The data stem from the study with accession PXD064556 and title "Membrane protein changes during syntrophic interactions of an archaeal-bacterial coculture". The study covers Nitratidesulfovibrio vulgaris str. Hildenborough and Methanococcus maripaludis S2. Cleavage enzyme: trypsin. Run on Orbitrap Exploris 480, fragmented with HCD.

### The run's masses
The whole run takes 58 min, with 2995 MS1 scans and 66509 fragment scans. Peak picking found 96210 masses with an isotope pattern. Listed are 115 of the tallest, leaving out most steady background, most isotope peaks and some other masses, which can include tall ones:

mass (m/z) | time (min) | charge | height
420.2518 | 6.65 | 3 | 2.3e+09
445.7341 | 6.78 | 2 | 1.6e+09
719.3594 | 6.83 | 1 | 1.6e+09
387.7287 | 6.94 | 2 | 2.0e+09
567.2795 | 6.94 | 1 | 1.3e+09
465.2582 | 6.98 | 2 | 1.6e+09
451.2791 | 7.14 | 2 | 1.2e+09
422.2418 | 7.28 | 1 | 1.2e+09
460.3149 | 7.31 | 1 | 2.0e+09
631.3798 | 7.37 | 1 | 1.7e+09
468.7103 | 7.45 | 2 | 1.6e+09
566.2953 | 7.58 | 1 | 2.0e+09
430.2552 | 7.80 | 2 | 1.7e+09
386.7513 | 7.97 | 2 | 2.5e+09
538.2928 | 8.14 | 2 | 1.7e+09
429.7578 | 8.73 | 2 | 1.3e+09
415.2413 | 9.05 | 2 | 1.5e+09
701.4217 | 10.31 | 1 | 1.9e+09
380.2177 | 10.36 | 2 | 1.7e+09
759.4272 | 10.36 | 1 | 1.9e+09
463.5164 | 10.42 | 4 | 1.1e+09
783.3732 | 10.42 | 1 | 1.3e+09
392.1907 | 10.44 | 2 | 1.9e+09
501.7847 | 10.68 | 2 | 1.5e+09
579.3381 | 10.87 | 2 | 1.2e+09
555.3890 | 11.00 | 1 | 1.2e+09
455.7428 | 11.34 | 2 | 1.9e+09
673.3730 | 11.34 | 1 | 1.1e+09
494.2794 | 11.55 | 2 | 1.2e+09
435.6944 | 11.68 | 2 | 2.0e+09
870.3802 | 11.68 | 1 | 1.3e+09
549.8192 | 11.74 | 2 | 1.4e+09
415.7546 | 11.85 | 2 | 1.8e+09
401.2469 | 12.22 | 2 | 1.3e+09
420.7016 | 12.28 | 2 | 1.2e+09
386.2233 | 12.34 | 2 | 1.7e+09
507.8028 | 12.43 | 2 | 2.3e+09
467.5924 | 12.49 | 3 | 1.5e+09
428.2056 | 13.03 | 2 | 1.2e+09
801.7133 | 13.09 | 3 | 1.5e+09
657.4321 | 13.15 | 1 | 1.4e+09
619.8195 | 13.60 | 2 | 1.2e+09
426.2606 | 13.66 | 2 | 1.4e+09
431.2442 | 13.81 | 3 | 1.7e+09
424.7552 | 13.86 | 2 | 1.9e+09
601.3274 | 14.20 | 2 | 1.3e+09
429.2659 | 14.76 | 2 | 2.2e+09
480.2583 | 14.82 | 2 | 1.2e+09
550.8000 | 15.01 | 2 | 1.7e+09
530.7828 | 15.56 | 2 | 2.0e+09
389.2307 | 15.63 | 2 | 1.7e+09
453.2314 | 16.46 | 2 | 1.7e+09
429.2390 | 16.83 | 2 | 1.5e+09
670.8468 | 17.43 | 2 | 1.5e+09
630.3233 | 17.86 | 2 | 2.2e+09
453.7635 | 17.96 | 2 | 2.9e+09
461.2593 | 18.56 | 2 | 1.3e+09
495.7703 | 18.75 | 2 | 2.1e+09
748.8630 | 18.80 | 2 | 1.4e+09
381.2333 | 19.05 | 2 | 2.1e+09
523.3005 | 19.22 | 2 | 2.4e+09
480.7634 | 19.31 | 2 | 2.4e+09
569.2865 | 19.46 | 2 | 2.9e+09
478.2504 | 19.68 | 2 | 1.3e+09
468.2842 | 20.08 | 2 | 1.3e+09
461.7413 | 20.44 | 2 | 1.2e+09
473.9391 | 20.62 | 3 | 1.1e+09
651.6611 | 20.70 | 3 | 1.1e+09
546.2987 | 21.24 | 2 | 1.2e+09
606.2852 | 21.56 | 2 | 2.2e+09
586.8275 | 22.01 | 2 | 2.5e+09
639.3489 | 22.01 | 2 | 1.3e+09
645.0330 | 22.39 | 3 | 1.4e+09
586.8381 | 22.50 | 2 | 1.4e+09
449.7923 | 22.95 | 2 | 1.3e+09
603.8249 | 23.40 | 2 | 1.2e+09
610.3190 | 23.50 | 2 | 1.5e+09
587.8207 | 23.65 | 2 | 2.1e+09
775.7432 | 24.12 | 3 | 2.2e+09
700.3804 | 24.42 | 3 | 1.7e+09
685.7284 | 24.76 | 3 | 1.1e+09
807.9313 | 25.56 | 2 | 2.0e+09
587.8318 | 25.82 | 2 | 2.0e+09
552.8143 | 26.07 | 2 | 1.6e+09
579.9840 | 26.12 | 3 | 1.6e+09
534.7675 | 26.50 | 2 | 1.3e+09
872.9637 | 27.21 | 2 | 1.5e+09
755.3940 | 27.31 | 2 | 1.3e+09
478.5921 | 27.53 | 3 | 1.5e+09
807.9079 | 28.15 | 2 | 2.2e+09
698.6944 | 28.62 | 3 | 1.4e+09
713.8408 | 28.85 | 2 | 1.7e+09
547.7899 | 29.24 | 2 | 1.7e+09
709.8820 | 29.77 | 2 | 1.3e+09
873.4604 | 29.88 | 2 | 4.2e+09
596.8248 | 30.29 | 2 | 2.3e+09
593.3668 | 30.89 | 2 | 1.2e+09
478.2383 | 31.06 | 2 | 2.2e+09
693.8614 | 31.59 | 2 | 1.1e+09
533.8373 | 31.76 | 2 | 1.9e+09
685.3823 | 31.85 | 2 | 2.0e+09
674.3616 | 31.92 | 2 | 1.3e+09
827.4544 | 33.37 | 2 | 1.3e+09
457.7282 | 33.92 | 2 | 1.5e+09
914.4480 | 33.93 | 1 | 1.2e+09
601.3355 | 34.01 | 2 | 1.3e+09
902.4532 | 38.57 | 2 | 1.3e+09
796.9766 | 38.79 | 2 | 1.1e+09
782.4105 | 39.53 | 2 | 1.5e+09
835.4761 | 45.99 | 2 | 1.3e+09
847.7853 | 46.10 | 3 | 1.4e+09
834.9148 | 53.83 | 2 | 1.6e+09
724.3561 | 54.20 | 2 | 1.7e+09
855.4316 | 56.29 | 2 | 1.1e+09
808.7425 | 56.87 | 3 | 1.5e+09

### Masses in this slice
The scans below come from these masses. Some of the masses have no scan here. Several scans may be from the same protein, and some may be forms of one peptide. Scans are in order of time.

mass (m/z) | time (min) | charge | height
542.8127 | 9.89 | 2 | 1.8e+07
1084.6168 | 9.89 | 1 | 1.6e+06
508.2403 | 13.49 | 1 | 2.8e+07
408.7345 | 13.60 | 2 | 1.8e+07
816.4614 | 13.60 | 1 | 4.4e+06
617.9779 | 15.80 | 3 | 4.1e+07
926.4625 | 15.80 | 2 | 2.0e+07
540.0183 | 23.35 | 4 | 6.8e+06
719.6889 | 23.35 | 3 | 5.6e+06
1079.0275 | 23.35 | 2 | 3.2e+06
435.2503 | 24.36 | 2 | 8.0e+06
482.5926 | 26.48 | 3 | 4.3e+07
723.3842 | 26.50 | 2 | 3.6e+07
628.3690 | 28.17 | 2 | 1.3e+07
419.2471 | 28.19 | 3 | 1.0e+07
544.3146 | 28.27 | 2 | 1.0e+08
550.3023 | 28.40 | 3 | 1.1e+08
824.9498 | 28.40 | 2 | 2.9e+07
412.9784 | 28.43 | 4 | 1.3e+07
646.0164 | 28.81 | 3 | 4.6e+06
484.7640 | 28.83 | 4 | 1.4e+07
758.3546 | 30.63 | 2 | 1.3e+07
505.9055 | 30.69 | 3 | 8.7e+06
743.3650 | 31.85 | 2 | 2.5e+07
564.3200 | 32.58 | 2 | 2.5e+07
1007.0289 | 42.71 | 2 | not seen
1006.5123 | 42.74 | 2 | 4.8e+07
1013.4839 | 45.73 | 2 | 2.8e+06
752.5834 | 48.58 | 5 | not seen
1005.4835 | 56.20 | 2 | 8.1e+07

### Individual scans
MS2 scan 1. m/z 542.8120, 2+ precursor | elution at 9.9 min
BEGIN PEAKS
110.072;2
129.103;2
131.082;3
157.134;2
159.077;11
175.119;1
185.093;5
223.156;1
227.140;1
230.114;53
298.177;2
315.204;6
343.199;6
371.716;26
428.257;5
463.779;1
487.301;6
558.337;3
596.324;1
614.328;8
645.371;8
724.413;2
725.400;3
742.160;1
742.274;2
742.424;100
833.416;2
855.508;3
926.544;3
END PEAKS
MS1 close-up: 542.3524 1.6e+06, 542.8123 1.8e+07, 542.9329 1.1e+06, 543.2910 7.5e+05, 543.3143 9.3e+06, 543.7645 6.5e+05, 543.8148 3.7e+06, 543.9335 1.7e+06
Peak identities:
487.301,y4+
558.337,y5+ +A
645.371,y6+ +S
742.424,y7+ +P
371.716,y7++
855.508,y8+ +L
428.257,y8++
926.544,y9+ +A
463.779,y9++
159.077,b2+ +SA
230.114,b3+ +A
343.199,b4+ +L
129.103,y1-H2O+
724.413,y7-H2O+
725.400,y7-NH3+
131.082,a2+
315.204,a4+
185.093,int PS
298.177,int LPS
Best hit: SAALPSAPSRK - firm
Source protein: glycine dehydrogenase (aminomethyl-transferring) (gcvPB, Q72C60, Nitratidesulfovibrio vulgaris)

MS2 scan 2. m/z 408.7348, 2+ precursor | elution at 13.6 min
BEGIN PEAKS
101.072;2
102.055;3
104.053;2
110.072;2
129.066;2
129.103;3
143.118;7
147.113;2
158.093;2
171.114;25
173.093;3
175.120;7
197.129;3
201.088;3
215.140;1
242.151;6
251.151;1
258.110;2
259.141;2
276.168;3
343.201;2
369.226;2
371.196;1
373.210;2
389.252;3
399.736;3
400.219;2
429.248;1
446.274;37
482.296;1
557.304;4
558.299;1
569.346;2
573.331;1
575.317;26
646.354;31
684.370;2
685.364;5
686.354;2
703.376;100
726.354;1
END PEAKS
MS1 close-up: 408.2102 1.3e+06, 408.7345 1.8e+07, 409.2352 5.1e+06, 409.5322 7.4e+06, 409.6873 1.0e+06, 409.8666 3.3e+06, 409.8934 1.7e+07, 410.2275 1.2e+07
Peak identities:
175.120,y1+ +R
276.168,y2+ +T
389.252,y3+ +L
446.274,y4+ +G
575.317,y5+ +E
646.354,y6+ +A
703.376,y7+ +G
171.114,b2+ +LG
242.151,b3+ +A
371.196,b4+ +E
158.093,y1-NH3+
259.141,y2-NH3+
429.248,y4-NH3+
557.304,y5-H2O+
685.364,y7-H2O+
686.354,y7-NH3+
143.118,a2+
343.201,a4+
400.219,parent-NH3++
101.072,int GA-CO
129.066,int GA
173.093,int AE-CO
197.129,int LT-H2O
201.088,int AE
215.140,int LT
258.110,int GAE
102.055,immonium E
Best hit: LGAEGLTR - firm
Source protein: glycine dehydrogenase (aminomethyl-transferring) (gcvPB, Q72C60, Nitratidesulfovibrio vulgaris)

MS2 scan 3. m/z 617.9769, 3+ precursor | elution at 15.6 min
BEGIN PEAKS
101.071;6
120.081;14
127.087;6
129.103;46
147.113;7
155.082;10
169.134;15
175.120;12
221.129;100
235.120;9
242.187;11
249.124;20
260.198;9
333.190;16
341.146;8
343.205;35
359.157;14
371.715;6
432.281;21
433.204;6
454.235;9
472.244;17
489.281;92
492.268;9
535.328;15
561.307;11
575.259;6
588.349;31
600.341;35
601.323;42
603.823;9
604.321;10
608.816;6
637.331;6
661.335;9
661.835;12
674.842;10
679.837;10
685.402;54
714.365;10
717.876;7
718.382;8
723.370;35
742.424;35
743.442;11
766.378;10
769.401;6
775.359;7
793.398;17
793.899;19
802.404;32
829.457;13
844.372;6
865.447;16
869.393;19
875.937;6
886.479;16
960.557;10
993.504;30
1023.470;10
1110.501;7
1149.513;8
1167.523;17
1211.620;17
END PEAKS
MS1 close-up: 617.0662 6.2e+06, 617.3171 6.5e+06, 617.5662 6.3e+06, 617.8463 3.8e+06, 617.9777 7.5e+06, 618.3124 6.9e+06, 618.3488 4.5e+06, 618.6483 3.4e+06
Peak identities:
175.120,y1+ +R
333.190,y3+ +SA
489.281,y5+ +GV
588.349,y6+ +V
685.402,y7+ +P
343.205,y7++
742.424,y8+ +G
371.715,y8++
829.457,y9+ +S
886.479,y10+ +G
492.268,y11++ +P
1211.620,y15+
674.842,y16++ +H
723.370,y17++ +P
802.404,y19++ +GT
875.937,y20++ +F
249.124,b2+ +TF
869.393,b10+
1023.470,b12+ +PG
1110.501,b13+ +S
1167.523,b14+ +G
714.365,y17-H2O++
793.398,y19-H2O++
1149.513,b14-H2O+
575.259,b14-H2O++
221.129,a2+
127.087,int GP-CO
155.082,int GP
235.120,int PH
120.081,immonium F
793.899,y19-H2O++ iso1
Best hit: TFGTPHGGGGPGSGPVGVSAR - firm
Source protein: glycine dehydrogenase (aminomethyl-transferring) (gcvPB, Q72C60, Nitratidesulfovibrio vulgaris)

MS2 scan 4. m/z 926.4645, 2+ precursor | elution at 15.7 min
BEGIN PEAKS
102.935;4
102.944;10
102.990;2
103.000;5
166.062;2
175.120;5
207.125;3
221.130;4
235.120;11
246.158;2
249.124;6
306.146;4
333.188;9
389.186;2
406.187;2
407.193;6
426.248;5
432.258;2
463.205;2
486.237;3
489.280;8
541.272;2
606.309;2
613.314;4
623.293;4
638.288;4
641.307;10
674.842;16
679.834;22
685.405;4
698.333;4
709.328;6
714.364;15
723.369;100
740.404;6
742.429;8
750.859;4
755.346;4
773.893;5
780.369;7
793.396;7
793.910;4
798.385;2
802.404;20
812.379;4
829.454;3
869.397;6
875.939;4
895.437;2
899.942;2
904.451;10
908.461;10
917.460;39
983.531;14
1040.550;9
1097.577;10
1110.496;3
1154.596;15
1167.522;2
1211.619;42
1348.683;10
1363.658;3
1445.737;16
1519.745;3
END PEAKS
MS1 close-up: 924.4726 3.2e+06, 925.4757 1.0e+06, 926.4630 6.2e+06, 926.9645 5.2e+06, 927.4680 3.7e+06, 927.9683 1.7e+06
The same neutral mass as scan 3, at another charge and at about the same time. Recurring here: that scan's y7+, y8+, y9+, y15+, y16++, y17++, y19++ and y20++.
Peak identities:
175.120,y1+ +R
246.158,y2+ +A
333.188,y3+ +S
432.258,y4+ +V
489.280,y5+ +G
685.405,y7+ +PV
742.429,y8+ +G
829.454,y9+ +S
983.531,y11+ +PG
1040.550,y12+ +G
1097.577,y13+ +G
1154.596,y14+ +G
1211.619,y15+ +G
606.309,y15++
1348.683,y16+ +H
674.842,y16++
1445.737,y17+ +P
723.369,y17++
773.893,y18++ +T
802.404,y19++ +G
875.939,y20++ +F
249.124,b2+ +TF
306.146,b3+ +G
407.193,b4+ +T
641.307,b6+ +PH
698.333,b7+ +G
755.346,b8+ +G
812.379,b9+ +G
869.397,b10+ +G
1110.496,b13+ +PGS
1167.522,b14+ +G
1363.658,b16+ +PV
1519.745,b18+ +GV
714.364,y17-H2O++
793.396,y19-H2O++
389.186,b4-H2O+
486.237,b5-H2O+
623.293,b6-H2O+
221.130,a2+
613.314,a6+
917.460,parent-H2O++
207.125,int PH-CO
235.120,int PH
406.187,int PHGGG
463.205,int PHGGGG
Best hit: TFGTPHGGGGPGSGPVGVSAR - firm
Source protein: glycine dehydrogenase (aminomethyl-transferring) (gcvPB, Q72C60, Nitratidesulfovibrio vulgaris)

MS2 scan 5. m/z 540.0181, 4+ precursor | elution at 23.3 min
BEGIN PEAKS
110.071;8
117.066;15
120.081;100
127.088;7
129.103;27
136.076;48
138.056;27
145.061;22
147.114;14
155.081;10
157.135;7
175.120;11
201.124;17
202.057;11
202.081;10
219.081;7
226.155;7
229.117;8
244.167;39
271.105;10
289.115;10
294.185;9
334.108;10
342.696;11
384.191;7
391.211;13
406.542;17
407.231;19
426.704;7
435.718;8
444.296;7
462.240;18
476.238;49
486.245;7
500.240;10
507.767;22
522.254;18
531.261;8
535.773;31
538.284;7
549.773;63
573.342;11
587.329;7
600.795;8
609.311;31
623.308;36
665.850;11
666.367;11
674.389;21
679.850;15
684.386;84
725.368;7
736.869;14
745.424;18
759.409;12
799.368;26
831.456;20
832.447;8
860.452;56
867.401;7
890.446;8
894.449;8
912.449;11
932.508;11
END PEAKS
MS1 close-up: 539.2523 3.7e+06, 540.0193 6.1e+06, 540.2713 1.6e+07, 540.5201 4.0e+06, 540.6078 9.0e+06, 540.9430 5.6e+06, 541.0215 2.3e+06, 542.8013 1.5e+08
Peak identities:
147.114,y1+ +K
244.167,y2+ +P
407.231,y3+ +Y
522.254,y4+ +D
799.368,y6+ +NY
912.449,y7+ +L
229.117,b2+ +VE
476.238,b8++
549.773,b9++ +F
623.308,b10++ +F
679.850,b11++ +L
736.869,b12++ +N
129.103,y1-H2O+
226.155,y2-H2O+
867.401,b14-NH3++
201.124,a2+
110.071,immonium H
120.081,immonium F
136.076,immonium Y
Best hit: VEKERDGHFFLNYDYPK - firm
Source protein: glycine dehydrogenase (aminomethyl-transferring) (gcvPB, Q72C60, Nitratidesulfovibrio vulgaris)
Probable co-eluting peptide: SGGSIGNNTFPGHVFK (3+, m/z 540.27): b2+ 145.061, b4+ 289.115, y2+ 294.185, y5+ 587.329, y6+ 684.386, y7+ 831.456, y8+ 932.508

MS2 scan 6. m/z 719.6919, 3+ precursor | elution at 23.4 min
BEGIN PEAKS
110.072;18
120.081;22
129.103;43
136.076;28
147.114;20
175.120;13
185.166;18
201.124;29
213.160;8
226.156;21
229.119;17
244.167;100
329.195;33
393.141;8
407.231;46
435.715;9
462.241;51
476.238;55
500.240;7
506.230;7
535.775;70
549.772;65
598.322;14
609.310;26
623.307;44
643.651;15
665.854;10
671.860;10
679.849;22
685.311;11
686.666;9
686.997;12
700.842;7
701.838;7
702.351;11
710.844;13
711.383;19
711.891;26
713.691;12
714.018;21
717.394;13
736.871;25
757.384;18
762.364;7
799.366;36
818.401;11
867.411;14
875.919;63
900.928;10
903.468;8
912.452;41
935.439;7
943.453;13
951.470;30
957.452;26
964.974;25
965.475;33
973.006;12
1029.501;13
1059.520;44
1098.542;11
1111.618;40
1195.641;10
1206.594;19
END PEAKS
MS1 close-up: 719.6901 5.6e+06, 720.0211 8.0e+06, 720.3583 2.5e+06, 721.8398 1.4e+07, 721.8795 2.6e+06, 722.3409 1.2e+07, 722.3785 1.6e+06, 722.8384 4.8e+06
Same neutral mass as scan 5, at another charge and at about the same time. Recurring here: that scan's b10++, b11++, b12++, y1+, y2+, y3+, y6+ and y7+.
Peak identities:
147.114,y1+ +K
244.167,y2+ +P
407.231,y3+ +Y
799.366,y6+ +NYD
912.452,y7+ +L
1059.520,y8+ +F
1206.594,y9+ +F
700.842,y11++ +GH
900.928,y14++ +ERD
964.974,y15++ +K
643.651,y15+++
1029.501,y16++ +E
686.666,y16+++
229.119,b2+ +VE
757.384,b6+
951.470,b8+ +GH
476.238,b8++
1098.542,b9+ +F
549.772,b9++
623.307,b10++ +F
679.849,b11++ +L
736.871,b12++ +N
818.401,b13++ +Y
875.919,b14++ +D
957.452,b15++ +Y
129.103,y1-H2O+
226.156,y2-H2O+
867.411,b14-NH3++
201.124,a2+
713.691,parent-H2O+++
714.018,parent-NH3+++
393.141,int NYD
506.230,int LNYD
110.072,immonium H
120.081,immonium F
136.076,immonium Y
686.997,y16+++ iso1
965.475,y15++ iso1
Best hit: VEKERDGHFFLNYDYPK - firm
Source protein: glycine dehydrogenase (aminomethyl-transferring) (gcvPB, Q72C60, Nitratidesulfovibrio vulgaris)

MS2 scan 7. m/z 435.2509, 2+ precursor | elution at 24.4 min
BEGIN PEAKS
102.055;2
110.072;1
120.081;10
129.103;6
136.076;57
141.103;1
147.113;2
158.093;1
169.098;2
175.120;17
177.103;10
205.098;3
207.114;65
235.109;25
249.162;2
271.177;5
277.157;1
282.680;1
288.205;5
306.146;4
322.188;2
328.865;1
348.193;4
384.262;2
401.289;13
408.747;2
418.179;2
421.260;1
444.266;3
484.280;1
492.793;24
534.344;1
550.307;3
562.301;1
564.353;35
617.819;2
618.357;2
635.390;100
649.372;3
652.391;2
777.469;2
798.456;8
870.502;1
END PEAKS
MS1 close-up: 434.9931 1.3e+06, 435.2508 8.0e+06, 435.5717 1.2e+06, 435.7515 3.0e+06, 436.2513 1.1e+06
Peak identities:
175.120,y1+ +R
288.205,y2+ +L
401.289,y3+ +I
564.353,y4+ +Y
282.680,y4++
635.390,y5+ +A
798.456,y6+ +Y
235.109,b2+ +AY
306.146,b3+ +A
158.093,y1-NH3+
271.177,y2-NH3+
384.262,y3-NH3+
207.114,a2+
249.162,int YI-CO
277.157,int YI
348.193,int AYI
136.076,immonium Y
Best hit: AYAYILR - firm
Source protein: glycine dehydrogenase (aminomethyl-transferring) (gcvPB, Q72C60, Nitratidesulfovibrio vulgaris)
Probable co-eluting peptide: VKSAVEGASMKDLVFR (4+, m/z 434.99): y2+ 322.188, y3+ 421.260, y4+ 534.344, y5+ 649.372, y6+ 777.469

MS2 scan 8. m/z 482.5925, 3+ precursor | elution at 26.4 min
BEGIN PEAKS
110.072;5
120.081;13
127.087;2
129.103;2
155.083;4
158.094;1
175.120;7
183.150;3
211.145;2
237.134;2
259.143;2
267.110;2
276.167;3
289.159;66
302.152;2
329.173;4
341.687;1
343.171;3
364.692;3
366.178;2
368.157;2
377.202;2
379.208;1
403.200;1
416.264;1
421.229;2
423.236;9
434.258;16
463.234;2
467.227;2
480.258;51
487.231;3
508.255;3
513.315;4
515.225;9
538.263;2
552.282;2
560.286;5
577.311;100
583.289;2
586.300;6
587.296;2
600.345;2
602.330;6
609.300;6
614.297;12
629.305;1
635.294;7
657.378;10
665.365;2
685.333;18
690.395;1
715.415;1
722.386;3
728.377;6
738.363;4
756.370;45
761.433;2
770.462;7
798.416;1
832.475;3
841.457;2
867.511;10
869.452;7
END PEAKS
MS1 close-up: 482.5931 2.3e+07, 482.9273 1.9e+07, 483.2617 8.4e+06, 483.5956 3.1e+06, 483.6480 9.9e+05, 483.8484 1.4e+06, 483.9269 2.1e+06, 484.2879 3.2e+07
Peak identities:
175.120,y1+ +R
276.167,y2+ +T
423.236,y3+ +F
480.258,y4+ +G
577.311,y5+ +P
289.159,y5++
690.395,y6+ +L
761.433,y7+ +A
832.475,y8+ +A
515.225,b4+
614.297,b5+ +V
685.333,b6+ +A
343.171,b6++
756.370,b7+ +A
869.452,b8+ +L
158.094,y1-NH3+
259.143,y2-NH3+
463.234,y4-NH3+
560.286,y5-NH3+
738.363,b7-H2O+
487.231,a4+
586.300,a5+
728.377,a7+
841.457,a8+
127.087,int PG-CO
155.083,int PG
183.150,int LP-CO
211.145,int LP
237.134,int HV
267.110,int EH
302.152,int PGF
366.178,int EHV
368.157,int TEH
379.208,int HVAA
403.200,int PGFT
467.227,int TEHV
110.072,immonium H
120.081,immonium F
Best hit: FTEHVAALPGFTR - firm
Source protein: glycine dehydrogenase (aminomethyl-transferring) (gcvPB, Q72C60, Nitratidesulfovibrio vulgaris)

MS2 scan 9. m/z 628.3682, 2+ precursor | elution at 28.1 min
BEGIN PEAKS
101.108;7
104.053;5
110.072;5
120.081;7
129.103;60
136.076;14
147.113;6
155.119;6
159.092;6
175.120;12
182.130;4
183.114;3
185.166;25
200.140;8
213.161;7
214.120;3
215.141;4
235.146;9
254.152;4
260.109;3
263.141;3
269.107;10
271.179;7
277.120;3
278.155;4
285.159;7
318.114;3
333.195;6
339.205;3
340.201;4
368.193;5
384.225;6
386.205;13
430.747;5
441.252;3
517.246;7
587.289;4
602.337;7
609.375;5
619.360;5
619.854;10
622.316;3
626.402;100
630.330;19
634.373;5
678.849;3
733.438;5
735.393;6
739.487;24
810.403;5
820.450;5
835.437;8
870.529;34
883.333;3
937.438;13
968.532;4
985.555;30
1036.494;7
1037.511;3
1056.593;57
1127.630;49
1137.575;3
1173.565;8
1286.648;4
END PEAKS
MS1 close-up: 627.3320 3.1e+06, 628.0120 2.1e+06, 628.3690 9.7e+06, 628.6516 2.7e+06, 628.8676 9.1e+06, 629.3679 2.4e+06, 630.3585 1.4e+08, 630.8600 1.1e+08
Peak identities:
175.120,y1+ +R
626.402,y6+
739.487,y7+ +L
870.529,y8+ +M
985.555,y9+ +D
1056.593,y10+ +A
1127.630,y11+ +A
200.140,b2+ +KA
271.179,b3+ +A
386.205,b4+ +D
517.246,b5+ +M
630.330,b6+ +L
968.532,b10+
609.375,y6-NH3+
182.130,b2-H2O+
183.114,b2-NH3+
254.152,b3-NH3+
368.193,b4-H2O+
101.108,a1+
602.337,a6+
619.360,parent-H2O++
619.854,parent-NH3++
318.114,int ADM
339.205,int LPAG
104.053,immonium M
Best hit: KAADMLPAGLLR - firm
Source protein: glycine dehydrogenase (aminomethyl-transferring) (gcvPB, Q72C60, Nitratidesulfovibrio vulgaris)

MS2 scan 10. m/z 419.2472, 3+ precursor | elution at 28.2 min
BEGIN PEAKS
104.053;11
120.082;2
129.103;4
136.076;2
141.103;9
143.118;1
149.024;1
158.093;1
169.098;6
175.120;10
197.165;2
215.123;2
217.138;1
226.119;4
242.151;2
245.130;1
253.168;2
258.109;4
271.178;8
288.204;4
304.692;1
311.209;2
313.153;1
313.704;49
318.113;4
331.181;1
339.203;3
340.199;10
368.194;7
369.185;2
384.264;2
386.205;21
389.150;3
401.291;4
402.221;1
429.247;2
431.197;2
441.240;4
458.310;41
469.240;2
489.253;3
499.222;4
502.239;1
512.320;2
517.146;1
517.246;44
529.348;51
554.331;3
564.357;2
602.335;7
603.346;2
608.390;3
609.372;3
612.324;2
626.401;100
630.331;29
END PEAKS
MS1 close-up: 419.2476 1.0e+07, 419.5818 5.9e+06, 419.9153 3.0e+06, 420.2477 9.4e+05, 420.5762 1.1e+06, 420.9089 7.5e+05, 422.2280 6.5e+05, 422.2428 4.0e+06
Same neutral mass as scan 9, at another charge and at about the same time. The peaks in common include that scan's b3+, b4+, b5+, b6+, y1+ and y6+.
Peak identities:
175.120,y1+ +R
288.204,y2+ +L
401.291,y3+ +L
458.310,y4+ +G
529.348,y5+ +A
626.401,y6+ +P
313.704,y6++
271.178,b3+ +KAA
386.205,b4+ +D
517.246,b5+ +M
630.331,b6+ +L
158.093,y1-NH3+
384.264,y3-NH3+
512.320,y5-NH3+
609.372,y6-NH3+
253.168,b3-H2O+
368.194,b4-H2O+
612.324,b6-H2O+
489.253,a5+
602.335,a6+
141.103,int PA-CO
169.098,int PA
226.119,int PAG
242.151,int AGL
258.109,int AAD
318.113,int ADM
339.203,int LPAG
389.150,int AADM
431.197,int ADML
104.053,immonium M
Best hit: KAADMLPAGLLR - firm
Source protein: glycine dehydrogenase (aminomethyl-transferring) (gcvPB, Q72C60, Nitratidesulfovibrio vulgaris)

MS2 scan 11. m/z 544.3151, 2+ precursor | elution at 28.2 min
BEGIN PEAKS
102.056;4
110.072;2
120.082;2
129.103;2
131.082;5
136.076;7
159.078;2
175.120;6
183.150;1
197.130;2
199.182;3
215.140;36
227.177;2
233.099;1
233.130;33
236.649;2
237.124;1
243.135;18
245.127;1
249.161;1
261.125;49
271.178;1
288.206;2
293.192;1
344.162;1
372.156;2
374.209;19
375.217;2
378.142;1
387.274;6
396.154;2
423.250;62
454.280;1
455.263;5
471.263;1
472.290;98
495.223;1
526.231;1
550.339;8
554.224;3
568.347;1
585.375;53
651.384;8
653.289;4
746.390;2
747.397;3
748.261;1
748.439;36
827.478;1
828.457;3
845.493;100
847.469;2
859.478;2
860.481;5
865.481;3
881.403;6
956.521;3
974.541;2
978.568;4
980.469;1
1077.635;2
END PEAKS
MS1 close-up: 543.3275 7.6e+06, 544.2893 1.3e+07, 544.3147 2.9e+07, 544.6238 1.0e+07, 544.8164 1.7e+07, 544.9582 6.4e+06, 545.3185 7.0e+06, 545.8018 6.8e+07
Peak identities:
175.120,y1+ +R
472.290,y4+ +PIS
236.649,y4++
585.375,y5+ +L
293.192,y5++
748.439,y6+ +Y
845.493,y7+ +P
423.250,y7++
974.541,y8+ +E
243.135,b2+ +LE
245.127,y2-NH3+
454.280,y4-H2O+
455.263,y4-NH3+
568.347,y5-NH3+
827.478,y7-H2O+
956.521,y8-H2O+
215.140,a2+
233.130,int PY-CO
261.125,int PY
374.209,int PYL
471.263,int PYLP
102.056,immonium E
136.076,immonium Y
Best hit: LEPYLPISR - firm
Source protein: glycine dehydrogenase (aminomethyl-transferring) (gcvPB, Q72C60, Nitratidesulfovibrio vulgaris)
Probable co-eluting peptide: SAEEHVIDVTYVIR (3+, m/z 544.29): b2+ 159.078, y2+ 288.206, y3+ 387.274, y4+ 550.339, b5+ 554.224, y5+ 651.384, b6+ 653.289, y7+ 865.481, b8+ 881.403, y8+ 978.568, b9+ 980.469, y9+ 1077.635

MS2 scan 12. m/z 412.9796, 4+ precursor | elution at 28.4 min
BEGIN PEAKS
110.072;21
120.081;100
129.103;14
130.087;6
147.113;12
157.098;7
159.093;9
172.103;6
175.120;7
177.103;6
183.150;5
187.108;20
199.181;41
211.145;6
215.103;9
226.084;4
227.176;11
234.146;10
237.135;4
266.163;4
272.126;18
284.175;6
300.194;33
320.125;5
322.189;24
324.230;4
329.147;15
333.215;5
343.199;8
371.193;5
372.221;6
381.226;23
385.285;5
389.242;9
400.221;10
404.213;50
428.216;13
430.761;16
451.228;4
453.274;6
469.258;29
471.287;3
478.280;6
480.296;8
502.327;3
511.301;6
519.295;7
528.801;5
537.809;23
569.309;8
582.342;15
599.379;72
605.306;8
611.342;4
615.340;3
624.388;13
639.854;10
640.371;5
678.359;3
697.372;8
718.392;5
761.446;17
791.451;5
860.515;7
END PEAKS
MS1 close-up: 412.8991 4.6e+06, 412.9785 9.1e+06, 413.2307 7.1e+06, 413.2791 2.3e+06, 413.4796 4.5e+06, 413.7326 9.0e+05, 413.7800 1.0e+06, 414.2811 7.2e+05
Peak identities:
147.113,y1+ +K
284.175,y2+ +H
511.301,y4+ +NL
624.388,y5+ +L
761.446,y6+ +H
381.226,y6++
860.515,y7+ +V
430.761,y7++
480.296,y8++ +V
537.809,y9++ +D
611.342,y10++ +F
639.854,y11++ +G
157.098,b2+ +VG
272.126,b3+ +D
371.193,b4+ +V
428.216,b5+ +G
130.087,y1-NH3+
266.163,y2-H2O+
528.801,y9-H2O++
129.103,a2+
343.199,a4+
400.221,a5+
320.125,int GFD
329.147,int GDVG
478.280,int HLNL
110.072,immonium H
120.081,immonium F
Best hit: VGDVGFDVVHLNLHK - firm
Source protein: glycine dehydrogenase (aminomethyl-transferring) (gcvPB, Q72C60, Nitratidesulfovibrio vulgaris)

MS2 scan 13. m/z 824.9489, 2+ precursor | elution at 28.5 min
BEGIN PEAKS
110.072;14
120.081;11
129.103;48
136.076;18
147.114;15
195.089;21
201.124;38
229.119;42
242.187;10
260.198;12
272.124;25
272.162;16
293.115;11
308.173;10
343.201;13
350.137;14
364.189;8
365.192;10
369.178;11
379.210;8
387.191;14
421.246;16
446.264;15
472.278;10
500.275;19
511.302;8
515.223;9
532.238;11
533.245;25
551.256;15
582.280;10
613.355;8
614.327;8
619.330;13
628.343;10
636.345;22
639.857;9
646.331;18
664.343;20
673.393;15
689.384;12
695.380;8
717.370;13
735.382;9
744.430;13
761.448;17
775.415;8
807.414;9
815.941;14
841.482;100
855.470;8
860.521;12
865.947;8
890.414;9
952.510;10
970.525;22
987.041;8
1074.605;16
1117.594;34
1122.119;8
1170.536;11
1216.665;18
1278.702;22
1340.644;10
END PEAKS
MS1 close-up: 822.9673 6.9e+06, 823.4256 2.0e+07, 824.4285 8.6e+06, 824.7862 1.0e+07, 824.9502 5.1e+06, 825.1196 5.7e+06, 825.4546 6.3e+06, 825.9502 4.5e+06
The same neutral mass as scan 12, in a different charge state and at about the same time. Shared peaks include scan 12's b3+, y1+, y4+, y6+, y7+ and y11++.
Peak identities:
147.114,y1+ +K
511.302,y4+ +NLH
761.448,y6+ +HL
860.521,y7+ +V
1074.605,y9+ +DV
1278.702,y11+ +GF
639.857,y11++
689.384,y12++ +V
775.415,y14++ +GD
272.124,b3+ +VGD
744.430,y6-NH3+
129.103,a2+
815.941,parent-H2O++
110.072,immonium H
120.081,immonium F
Best hit: VGDVGFDVVHLNLHK - firm
Source protein: glycine dehydrogenase (aminomethyl-transferring) (gcvPB, Q72C60, Nitratidesulfovibrio vulgaris)

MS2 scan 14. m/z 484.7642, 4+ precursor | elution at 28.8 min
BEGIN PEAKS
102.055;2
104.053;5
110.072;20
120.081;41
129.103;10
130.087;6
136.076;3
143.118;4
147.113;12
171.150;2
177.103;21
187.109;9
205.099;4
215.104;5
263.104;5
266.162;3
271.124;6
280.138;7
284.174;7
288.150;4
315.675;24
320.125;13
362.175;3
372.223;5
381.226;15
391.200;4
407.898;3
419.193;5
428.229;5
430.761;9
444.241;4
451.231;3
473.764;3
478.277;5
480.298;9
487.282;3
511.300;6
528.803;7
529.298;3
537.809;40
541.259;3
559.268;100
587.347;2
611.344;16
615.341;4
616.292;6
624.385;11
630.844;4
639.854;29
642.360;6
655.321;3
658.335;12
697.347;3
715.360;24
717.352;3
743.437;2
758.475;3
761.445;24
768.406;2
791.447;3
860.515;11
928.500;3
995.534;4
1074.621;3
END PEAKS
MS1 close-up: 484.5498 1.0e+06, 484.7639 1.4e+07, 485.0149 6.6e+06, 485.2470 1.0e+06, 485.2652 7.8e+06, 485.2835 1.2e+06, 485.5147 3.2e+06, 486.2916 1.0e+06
Against scan 12, this peptide measures about 287.14 Da heavier. The peaks in common include scan 12's y6+, y6++, y7+, y7++, y8++, y9++, y10++ and y11++. Shifted by that mass: that scan's b2+ to 444.241 (b4+ here), b3+ to 559.268 (b5+ here), b4+ to 658.335 (b6+ here), b5+ to 715.360 (b7+ here).
Peak identities:
147.113,y1+ +K
284.174,y2+ +H
511.300,y4+ +NL
624.385,y5+ +L
761.445,y6+ +H
381.226,y6++
860.515,y7+ +V
430.761,y7++
480.298,y8++ +V
537.809,y9++ +D
611.344,y10++ +F
407.898,y10+++
639.854,y11++ +G
288.150,b2+ +MR
444.241,b4+ +VG
559.268,b5+ +D
280.138,b5++
658.335,b6+ +V
715.360,b7+ +G
129.103,y1-H2O+
130.087,y1-NH3+
266.162,y2-H2O+
528.803,y9-H2O++
529.298,y9-NH3++
630.844,y11-H2O++
271.124,b2-NH3+
541.259,b5-H2O+
697.347,b7-H2O+
177.103,int GF-CO
187.109,int DV-CO
205.099,int GF
215.104,int DV
263.104,int FD
320.125,int GFD
362.175,int FDV
419.193,int DVGF
428.229,int RVGD
451.231,int DVVH
478.277,int HLNL
104.053,immonium M
110.072,immonium H
120.081,immonium F
Best hit: MRVGDVGFDVVHLNLHK - firm
Source protein: glycine dehydrogenase (aminomethyl-transferring) (gcvPB, Q72C60, Nitratidesulfovibrio vulgaris)

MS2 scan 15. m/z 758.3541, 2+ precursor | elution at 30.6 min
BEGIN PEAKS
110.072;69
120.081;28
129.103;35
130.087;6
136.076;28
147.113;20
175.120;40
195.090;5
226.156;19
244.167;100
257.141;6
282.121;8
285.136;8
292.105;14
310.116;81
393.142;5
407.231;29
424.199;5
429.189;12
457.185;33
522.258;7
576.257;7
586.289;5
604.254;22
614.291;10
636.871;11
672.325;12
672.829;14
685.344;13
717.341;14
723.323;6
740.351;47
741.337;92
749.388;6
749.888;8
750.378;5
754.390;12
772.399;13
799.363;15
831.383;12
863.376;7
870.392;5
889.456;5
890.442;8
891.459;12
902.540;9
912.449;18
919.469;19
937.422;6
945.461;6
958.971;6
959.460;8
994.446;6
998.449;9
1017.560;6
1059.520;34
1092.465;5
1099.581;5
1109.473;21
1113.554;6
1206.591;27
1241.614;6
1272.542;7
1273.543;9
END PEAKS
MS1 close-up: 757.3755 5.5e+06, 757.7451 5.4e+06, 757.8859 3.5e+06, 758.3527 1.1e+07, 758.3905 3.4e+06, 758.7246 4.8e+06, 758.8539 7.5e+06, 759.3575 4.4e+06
Against scan 5, the neutral mass is about 641.35 Da lighter. Recurring here: scan 5's y1+, y2+, y3+, y4+, y6+ and y7+.
Peak identities:
147.113,y1+ +K
244.167,y2+ +P
407.231,y3+ +Y
522.258,y4+ +D
799.363,y6+ +NY
912.449,y7+ +L
1059.520,y8+ +F
1206.591,y9+ +F
672.325,y10++ +H
310.116,b3+ +DGH
457.185,b4+ +F
604.254,b5+ +F
717.341,b6+ +L
831.383,b7+ +N
994.446,b8+ +Y
1109.473,b9+ +D
1272.542,b10+ +Y
129.103,y1-H2O+
130.087,y1-NH3+
226.156,y2-H2O+
292.105,b3-H2O+
282.121,a3+
429.189,a4+
576.257,a5+
195.090,int GH
257.141,int HF-CO
285.136,int HF
393.142,int NYD
110.072,immonium H
120.081,immonium F
136.076,immonium Y
672.829,y10++ iso1
1273.543,b10+ iso1
Best hit: DGHFFLNYDYPK - firm
Source protein: glycine dehydrogenase (aminomethyl-transferring) (gcvPB, Q72C60, Nitratidesulfovibrio vulgaris)
Probable co-eluting peptide: NRTDVVSFLGAGFYDHHIPK (3+, m/z 758.39): b7+ 772.399, b8+ 919.469, y9+ 1113.554, y11+ 1241.614

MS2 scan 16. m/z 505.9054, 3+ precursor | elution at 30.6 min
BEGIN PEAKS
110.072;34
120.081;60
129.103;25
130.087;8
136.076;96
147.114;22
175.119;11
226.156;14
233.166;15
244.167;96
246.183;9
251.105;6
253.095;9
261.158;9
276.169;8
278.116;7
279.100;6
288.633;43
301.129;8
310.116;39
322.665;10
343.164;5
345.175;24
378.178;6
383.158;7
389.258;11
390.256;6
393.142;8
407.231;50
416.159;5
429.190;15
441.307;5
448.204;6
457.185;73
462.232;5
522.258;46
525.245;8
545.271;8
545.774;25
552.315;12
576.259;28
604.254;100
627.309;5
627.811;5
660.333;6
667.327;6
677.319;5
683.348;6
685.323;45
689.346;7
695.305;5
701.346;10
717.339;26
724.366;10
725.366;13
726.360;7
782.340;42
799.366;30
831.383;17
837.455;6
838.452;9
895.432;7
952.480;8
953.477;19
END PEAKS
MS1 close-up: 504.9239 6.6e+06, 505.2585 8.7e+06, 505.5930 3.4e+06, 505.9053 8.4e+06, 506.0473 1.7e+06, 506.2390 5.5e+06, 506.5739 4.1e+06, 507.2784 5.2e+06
The same neutral mass as scan 15, in a different charge state and at about the same time. The peaks in common include that scan's b5+, b6+, b7+, y1+, y2+, y3+, y4+ and y6+.
Peak identities:
147.114,y1+ +K
244.167,y2+ +P
407.231,y3+ +Y
522.258,y4+ +D
685.323,y5+ +Y
343.164,y5++
799.366,y6+ +N
310.116,b3+ +DGH
457.185,b4+ +F
604.254,b5+ +F
717.339,b6+ +L
831.383,b7+ +N
129.103,y1-H2O+
130.087,y1-NH3+
226.156,y2-H2O+
782.340,y6-NH3+
429.190,a4+
576.259,a5+
689.346,a6+
251.105,int YD-CO
278.116,int NY
279.100,int YD
393.142,int NYD
110.072,immonium H
120.081,immonium F
136.076,immonium Y
Best hit: DGHFFLNYDYPK - firm
Source protein: glycine dehydrogenase (aminomethyl-transferring) (gcvPB, Q72C60, Nitratidesulfovibrio vulgaris)
Probable co-eluting peptide: IFYHDIGDYLTR (3+, m/z 504.92): y1+ 175.119, y2+ 276.169, y4+ 552.315, y6+ 724.366, y7+ 837.455, y8+ 952.480

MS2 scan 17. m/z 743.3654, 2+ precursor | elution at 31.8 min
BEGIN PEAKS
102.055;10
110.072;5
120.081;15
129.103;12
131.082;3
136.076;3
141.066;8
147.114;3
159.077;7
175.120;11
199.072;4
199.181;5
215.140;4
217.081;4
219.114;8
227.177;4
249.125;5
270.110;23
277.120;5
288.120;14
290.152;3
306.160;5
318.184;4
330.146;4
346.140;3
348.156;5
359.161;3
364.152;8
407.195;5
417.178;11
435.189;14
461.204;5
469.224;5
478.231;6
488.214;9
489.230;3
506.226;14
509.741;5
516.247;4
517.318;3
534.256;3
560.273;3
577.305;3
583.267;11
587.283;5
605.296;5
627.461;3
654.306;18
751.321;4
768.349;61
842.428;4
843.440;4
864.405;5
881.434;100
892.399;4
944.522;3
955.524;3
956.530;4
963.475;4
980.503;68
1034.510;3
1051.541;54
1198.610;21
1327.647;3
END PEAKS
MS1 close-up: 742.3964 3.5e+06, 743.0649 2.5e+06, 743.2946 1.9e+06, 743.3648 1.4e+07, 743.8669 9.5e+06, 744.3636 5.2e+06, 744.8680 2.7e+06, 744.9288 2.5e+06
Peak identities:
175.120,y1+ +R
306.160,y2+ +M
469.224,y3+ +Y
583.267,y4+ +N
654.306,y5+ +A
768.349,y6+ +N
881.434,y7+ +L
980.503,y8+ +V
1051.541,y9+ +A
1198.610,y10+ +F
1327.647,y11+ +E
159.077,b2+ +AS
288.120,b3+ +E
435.189,b4+ +F
506.226,b5+ +A
605.296,b6+ +V
751.321,y6-NH3+
864.405,y7-NH3+
963.475,y8-NH3+
1034.510,y9-NH3+
141.066,b2-H2O+
270.110,b3-H2O+
417.178,b4-H2O+
488.214,b5-H2O+
587.283,b6-H2O+
131.082,a2+
407.195,a4+
478.231,a5+
577.305,a6+
199.072,int SE-H2O
217.081,int SE
219.114,int FA
249.125,int EF-CO
277.120,int EF
318.184,int FAV
330.146,int EFA-H2O
346.140,int SEF-H2O
348.156,int EFA
364.152,int SEF
102.055,immonium E
120.081,immonium F
136.076,immonium Y
Best hit: ASEFAVLNANYMR - firm
Source protein: glycine dehydrogenase (aminomethyl-transferring) (gcvPB, Q72C60, Nitratidesulfovibrio vulgaris)

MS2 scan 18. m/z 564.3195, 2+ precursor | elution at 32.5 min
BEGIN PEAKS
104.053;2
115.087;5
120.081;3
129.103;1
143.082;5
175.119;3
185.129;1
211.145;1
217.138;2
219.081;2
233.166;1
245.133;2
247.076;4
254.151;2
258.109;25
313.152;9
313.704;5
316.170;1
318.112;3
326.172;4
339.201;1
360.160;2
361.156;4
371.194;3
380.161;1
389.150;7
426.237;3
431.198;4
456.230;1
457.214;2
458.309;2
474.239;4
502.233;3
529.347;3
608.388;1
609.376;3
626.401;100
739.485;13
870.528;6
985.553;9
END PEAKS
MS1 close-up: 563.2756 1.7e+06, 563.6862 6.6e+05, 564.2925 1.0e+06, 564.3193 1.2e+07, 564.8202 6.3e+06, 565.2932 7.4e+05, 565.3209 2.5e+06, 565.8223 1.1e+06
Relative to scan 10, the neutral mass is about 128.10 Da lighter. The peaks in common include scan 10's y1+, y4+, y5+, y6+ and y6++. Moved by the same mass: scan 10's b3+ to 143.082 (b2+ here), b4+ to 258.109 (b3+ here), b5+ to 389.150 (b4+ here), b6+ to 502.233 (b5+ here).
Peak identities:
175.119,y1+ +R
458.309,y4+ +GLL
529.347,y5+ +A
626.401,y6+ +P
313.704,y6++
739.485,y7+ +L
870.528,y8+ +M
985.553,y9+ +D
143.082,b2+ +AA
258.109,b3+ +D
389.150,b4+ +M
502.233,b5+ +L
609.376,y6-NH3+
115.087,a2+
361.156,a4+
474.239,a5+
211.145,int LP
217.138,int ML-CO
219.081,int DM-CO
245.133,int ML
247.076,int DM
318.112,int ADM
339.201,int LPAG
360.160,int DML
431.198,int ADML
457.214,int DMLP
104.053,immonium M
Best hit: AADMLPAGLLR - firm
Source protein: glycine dehydrogenase (aminomethyl-transferring) (gcvPB, Q72C60, Nitratidesulfovibrio vulgaris)

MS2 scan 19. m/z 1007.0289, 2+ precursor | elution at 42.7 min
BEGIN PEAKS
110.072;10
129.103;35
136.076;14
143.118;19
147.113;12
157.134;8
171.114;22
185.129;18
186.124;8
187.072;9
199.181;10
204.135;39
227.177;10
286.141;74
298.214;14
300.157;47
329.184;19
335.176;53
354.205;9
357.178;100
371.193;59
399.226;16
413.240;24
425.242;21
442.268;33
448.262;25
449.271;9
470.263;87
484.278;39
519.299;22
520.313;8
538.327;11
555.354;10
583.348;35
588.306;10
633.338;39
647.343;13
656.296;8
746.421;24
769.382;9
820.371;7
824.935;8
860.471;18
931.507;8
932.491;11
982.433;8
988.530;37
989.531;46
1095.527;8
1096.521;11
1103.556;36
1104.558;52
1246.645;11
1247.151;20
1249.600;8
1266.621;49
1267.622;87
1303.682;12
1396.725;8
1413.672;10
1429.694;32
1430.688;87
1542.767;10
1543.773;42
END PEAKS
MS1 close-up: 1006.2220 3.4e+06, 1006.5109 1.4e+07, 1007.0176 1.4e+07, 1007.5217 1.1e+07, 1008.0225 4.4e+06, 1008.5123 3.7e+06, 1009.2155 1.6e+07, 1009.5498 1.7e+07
Peak identities:
147.113,y1+ +K
204.135,y2+ +G
335.176,y3+ +M
448.262,y4+ +I
519.299,y5+ +A
633.338,y6+ +N
860.471,y8+ +NL
931.507,y9+ +A
988.530,y10+ +G
1103.556,y11+ +D
1429.694,y13+ +YY
1542.767,y14+ +L
171.114,b2+ +AV
286.141,b3+ +D
357.178,b4+ +A
470.263,b5+ +L
583.348,b6+ +L
129.103,y1-H2O+
186.124,y2-H2O+
1249.600,y12-NH3+
143.118,a2+
329.184,a4+
442.268,a5+
555.354,a6+
157.134,int AL-CO
185.129,int AL
187.072,int DA
199.181,int LL-CO
227.177,int LL
298.214,int ALL
300.157,int DAL
399.226,int VDAL
413.240,int DALL
136.076,immonium Y
989.531,y10+ iso1
1104.558,y11+ iso1
1430.688,y13+ iso1
1543.773,y14+ iso1
Best hit: AVDALLYYDGANLNAIMGK as its M+1 isotope - good
Source protein: glycine dehydrogenase (aminomethyl-transferring) (gcvPB, Q72C60, Nitratidesulfovibrio vulgaris)

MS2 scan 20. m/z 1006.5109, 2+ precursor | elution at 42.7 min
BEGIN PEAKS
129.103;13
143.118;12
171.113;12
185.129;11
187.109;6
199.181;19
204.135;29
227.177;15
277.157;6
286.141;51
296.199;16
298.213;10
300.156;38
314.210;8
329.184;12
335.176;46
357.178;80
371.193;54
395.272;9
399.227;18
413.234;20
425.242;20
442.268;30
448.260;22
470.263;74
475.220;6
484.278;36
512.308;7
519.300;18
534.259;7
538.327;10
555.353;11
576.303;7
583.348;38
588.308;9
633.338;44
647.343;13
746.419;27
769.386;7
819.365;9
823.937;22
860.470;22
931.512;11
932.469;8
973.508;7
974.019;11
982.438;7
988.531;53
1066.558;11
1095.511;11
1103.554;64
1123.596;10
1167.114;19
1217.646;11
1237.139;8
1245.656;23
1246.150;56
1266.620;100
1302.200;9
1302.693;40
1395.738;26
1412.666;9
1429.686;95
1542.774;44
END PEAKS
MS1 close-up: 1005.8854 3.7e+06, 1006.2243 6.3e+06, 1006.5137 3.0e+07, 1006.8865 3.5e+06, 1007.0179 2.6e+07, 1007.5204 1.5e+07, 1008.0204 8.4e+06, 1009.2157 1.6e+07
Peak identities:
204.135,y2+ +GK
335.176,y3+ +M
448.260,y4+ +I
519.300,y5+ +A
633.338,y6+ +N
860.470,y8+ +NL
931.512,y9+ +A
988.531,y10+ +G
1103.554,y11+ +D
1429.686,y13+ +YY
1542.774,y14+ +L
171.113,b2+ +AV
286.141,b3+ +D
357.178,b4+ +A
470.263,b5+ +L
583.348,b6+ +L
746.419,b7+ +Y
129.103,y1-H2O+
187.109,y2-NH3+
1412.666,y13-NH3+
143.118,a2+
329.184,a4+
442.268,a5+
555.353,a6+
185.129,int AL
199.181,int LL-CO
227.177,int LL
277.157,int LY
298.213,int ALL
300.156,int DAL
399.227,int VDAL
Best hit: AVDALLYYDGANLNAIMGK - good
Source protein: glycine dehydrogenase (aminomethyl-transferring) (gcvPB, Q72C60, Nitratidesulfovibrio vulgaris)

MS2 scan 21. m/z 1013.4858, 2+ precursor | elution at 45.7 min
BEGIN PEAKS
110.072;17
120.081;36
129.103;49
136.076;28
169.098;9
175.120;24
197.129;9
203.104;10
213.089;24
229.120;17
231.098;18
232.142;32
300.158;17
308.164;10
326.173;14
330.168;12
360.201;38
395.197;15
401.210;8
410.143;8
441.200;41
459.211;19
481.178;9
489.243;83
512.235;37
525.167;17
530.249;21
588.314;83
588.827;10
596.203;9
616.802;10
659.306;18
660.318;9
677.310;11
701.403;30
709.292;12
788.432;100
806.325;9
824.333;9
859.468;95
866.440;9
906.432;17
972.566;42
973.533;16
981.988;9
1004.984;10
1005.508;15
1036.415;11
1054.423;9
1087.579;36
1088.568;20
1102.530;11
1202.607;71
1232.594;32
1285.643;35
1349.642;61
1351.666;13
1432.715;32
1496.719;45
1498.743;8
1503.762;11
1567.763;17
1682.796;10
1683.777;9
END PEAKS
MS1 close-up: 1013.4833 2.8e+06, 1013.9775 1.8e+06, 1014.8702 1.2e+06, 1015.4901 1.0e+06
Peak identities:
175.120,y1+ +R
232.142,y2+ +G
360.201,y3+ +Q
489.243,y4+ +E
588.314,y5+ +V
701.403,y6+ +I
788.432,y7+ +S
859.468,y8+ +A
1087.579,y10+ +DL
1202.607,y11+ +D
1349.642,y12+ +M(ox)
1496.719,y13+ +F
1567.763,y14+ +A
1682.796,y15+ +D
231.098,b2+ +ET
459.211,b4+ +LD
530.249,b5+ +A
677.310,b6+ +F
1285.643,y12-CH4SO+
1432.715,y13-CH4SO+
1503.762,y14-CH4SO+
213.089,b2-H2O+
326.173,b3-H2O+
441.200,b4-H2O+
512.235,b5-H2O+
659.306,b6-H2O+
203.104,a2+
229.120,int LD
300.158,int LDA
330.168,int TLD
410.143,int FM(ox)D
481.178,int DAFM(ox)
525.167,int FM(ox)DD
120.081,immonium F
Best hit: ETLDAFM(ox)DDLASIVEQGR - firm
Source protein: glycine dehydrogenase (aminomethyl-transferring) (gcvPB, Q72C60, Nitratidesulfovibrio vulgaris)

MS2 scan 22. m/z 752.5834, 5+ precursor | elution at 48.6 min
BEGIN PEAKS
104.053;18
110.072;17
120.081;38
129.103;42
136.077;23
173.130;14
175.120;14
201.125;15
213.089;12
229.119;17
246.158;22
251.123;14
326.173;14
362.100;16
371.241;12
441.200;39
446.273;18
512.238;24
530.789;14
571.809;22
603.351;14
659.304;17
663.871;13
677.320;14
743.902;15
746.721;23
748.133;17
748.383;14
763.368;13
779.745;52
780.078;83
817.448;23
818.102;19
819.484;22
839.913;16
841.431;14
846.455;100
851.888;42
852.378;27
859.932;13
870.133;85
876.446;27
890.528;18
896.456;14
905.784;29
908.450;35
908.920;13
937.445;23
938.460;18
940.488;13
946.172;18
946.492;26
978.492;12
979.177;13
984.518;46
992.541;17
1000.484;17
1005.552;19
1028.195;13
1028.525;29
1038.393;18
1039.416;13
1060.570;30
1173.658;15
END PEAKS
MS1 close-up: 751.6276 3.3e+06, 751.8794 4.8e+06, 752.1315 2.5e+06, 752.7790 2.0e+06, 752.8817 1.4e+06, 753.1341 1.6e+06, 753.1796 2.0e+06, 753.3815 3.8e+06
Peak identities:
175.120,y1+ +R
371.241,y3+ +PV
819.484,y7+
890.528,y8+ +A
1005.552,y9+ +D
571.809,y10++ +H
663.871,y12++ +AL
746.721,y20+++
779.745,y21+++ +V
817.448,y22+++ +I
846.455,y23+++ +S
870.133,y24+++ +A
946.172,y26+++ +DL
984.518,y27+++ +D
1028.195,y28+++ +M
677.320,b6+
213.089,b2-H2O+
326.173,b3-H2O+
441.200,b4-H2O+
512.238,b5-H2O+
659.304,b6-H2O+
173.130,int SI-CO
201.125,int SI
229.119,int LD
104.053,immonium M
110.072,immonium H
120.081,immonium F
780.078,y21+++ iso1
1028.525,y28+++ iso1
Best hit: ETLDAFMDDLASIVEQGRQTPDALHDAPLHTPVR - good
Source protein: glycine dehydrogenase (aminomethyl-transferring) (gcvPB, Q72C60, Nitratidesulfovibrio vulgaris)

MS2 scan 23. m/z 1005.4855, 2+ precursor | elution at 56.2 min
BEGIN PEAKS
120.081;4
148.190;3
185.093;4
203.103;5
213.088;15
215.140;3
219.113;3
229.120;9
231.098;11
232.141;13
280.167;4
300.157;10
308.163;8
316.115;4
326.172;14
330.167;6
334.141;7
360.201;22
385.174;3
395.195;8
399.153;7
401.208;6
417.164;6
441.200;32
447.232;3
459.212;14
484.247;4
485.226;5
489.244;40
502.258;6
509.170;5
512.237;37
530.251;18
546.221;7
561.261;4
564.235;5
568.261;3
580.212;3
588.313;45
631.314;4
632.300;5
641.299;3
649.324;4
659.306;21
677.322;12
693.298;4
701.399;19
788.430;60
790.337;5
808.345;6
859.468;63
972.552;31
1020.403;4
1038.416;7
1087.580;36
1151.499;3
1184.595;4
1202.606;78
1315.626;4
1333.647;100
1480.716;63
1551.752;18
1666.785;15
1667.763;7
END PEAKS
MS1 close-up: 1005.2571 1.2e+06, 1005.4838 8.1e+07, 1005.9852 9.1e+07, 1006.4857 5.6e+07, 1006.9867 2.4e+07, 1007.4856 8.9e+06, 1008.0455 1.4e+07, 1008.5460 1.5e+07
Compared with scan 21, the neutral mass is about 16.00 Da lighter. Shared peaks include scan 21's y3+, y4+, y5+, y6+, y7+, y8+, y10+ and y11+. Moved by the same mass: that scan's y12+ to 1333.647, y13+ to 1480.716, y14+ to 1551.752, y15+ to 1666.785.
Peak identities:
232.141,y2+ +GR
360.201,y3+ +Q
489.244,y4+ +E
588.313,y5+ +V
701.399,y6+ +I
788.430,y7+ +S
859.468,y8+ +A
972.552,y9+ +L
1087.580,y10+ +D
1202.606,y11+ +D
1333.647,y12+ +M
1480.716,y13+ +F
1551.752,y14+ +A
1666.785,y15+ +D
231.098,b2+ +ET
459.212,b4+ +LD
530.251,b5+ +A
677.322,b6+ +F
1038.416,b9+ +MDD
1151.499,b10+ +L
1184.595,y11-H2O+
1315.626,y12-H2O+
213.088,b2-H2O+
326.172,b3-H2O+
441.200,b4-H2O+
512.237,b5-H2O+
659.306,b6-H2O+
1020.403,b9-H2O+
203.103,a2+
649.324,a6+
215.140,int TL
219.113,int AF
229.120,int LD
300.157,int LDA
330.167,int TLD
334.141,int DAF
401.208,int TLDA
509.170,int FMDD
120.081,immonium F
Best hit: ETLDAFMDDLASIVEQGR - firm
Source protein: glycine dehydrogenase (aminomethyl-transferring) (gcvPB, Q72C60, Nitratidesulfovibrio vulgaris)

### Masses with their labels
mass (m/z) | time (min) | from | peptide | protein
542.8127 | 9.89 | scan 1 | SAALPSAPSRK | gcvPB
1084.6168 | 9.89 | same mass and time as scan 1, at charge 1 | SAALPSAPSRK | gcvPB
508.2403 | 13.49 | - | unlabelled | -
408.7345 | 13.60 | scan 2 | LGAEGLTR | gcvPB
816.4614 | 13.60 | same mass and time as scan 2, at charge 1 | LGAEGLTR | gcvPB
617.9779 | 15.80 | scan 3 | TFGTPHGGGGPGSGPVGVSAR | gcvPB
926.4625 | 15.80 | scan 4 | TFGTPHGGGGPGSGPVGVSAR | gcvPB
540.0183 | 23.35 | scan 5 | VEKERDGHFFLNYDYPK | gcvPB
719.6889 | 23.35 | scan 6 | VEKERDGHFFLNYDYPK | gcvPB
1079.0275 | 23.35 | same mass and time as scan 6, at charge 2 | VEKERDGHFFLNYDYPK | gcvPB
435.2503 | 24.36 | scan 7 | AYAYILR | gcvPB
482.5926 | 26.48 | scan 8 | FTEHVAALPGFTR | gcvPB
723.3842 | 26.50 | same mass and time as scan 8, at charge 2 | FTEHVAALPGFTR | gcvPB
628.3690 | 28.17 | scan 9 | KAADMLPAGLLR | gcvPB
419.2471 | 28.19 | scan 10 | KAADMLPAGLLR | gcvPB
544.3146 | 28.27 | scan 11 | LEPYLPISR | gcvPB
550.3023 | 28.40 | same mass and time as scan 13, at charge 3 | VGDVGFDVVHLNLHK | gcvPB
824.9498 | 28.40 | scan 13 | VGDVGFDVVHLNLHK | gcvPB
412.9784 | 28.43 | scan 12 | VGDVGFDVVHLNLHK | gcvPB
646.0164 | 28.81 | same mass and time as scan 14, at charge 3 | MRVGDVGFDVVHLNLHK | gcvPB
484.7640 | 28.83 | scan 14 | MRVGDVGFDVVHLNLHK | gcvPB
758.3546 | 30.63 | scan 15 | DGHFFLNYDYPK | gcvPB
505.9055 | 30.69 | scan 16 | DGHFFLNYDYPK | gcvPB
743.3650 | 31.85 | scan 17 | ASEFAVLNANYMR | gcvPB
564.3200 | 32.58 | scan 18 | AADMLPAGLLR | gcvPB
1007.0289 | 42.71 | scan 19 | AVDALLYYDGANLNAIMGK as its M+1 isotope | gcvPB
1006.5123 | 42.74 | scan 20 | AVDALLYYDGANLNAIMGK | gcvPB
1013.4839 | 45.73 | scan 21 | ETLDAFM(ox)DDLASIVEQGR | gcvPB
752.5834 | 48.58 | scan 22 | ETLDAFMDDLASIVEQGRQTPDALHDAPLHTPVR | gcvPB
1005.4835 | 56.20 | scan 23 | ETLDAFMDDLASIVEQGR | gcvPB

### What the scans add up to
- Scans 1, 2, 3, 4, 5, 6, 7, 8, 9, 10, 11, 12, 13, 14, 15, 16, 17, 18, 19, 20, 21, 22 and 23: 16 peptides of glycine dehydrogenase (aminomethyl-transferring) (gcvPB, Q72C60, Nitratidesulfovibrio vulgaris). These scans cover residues 13-34, 80-92, 233-315, 333-360 and 431-464 of its 481 residues.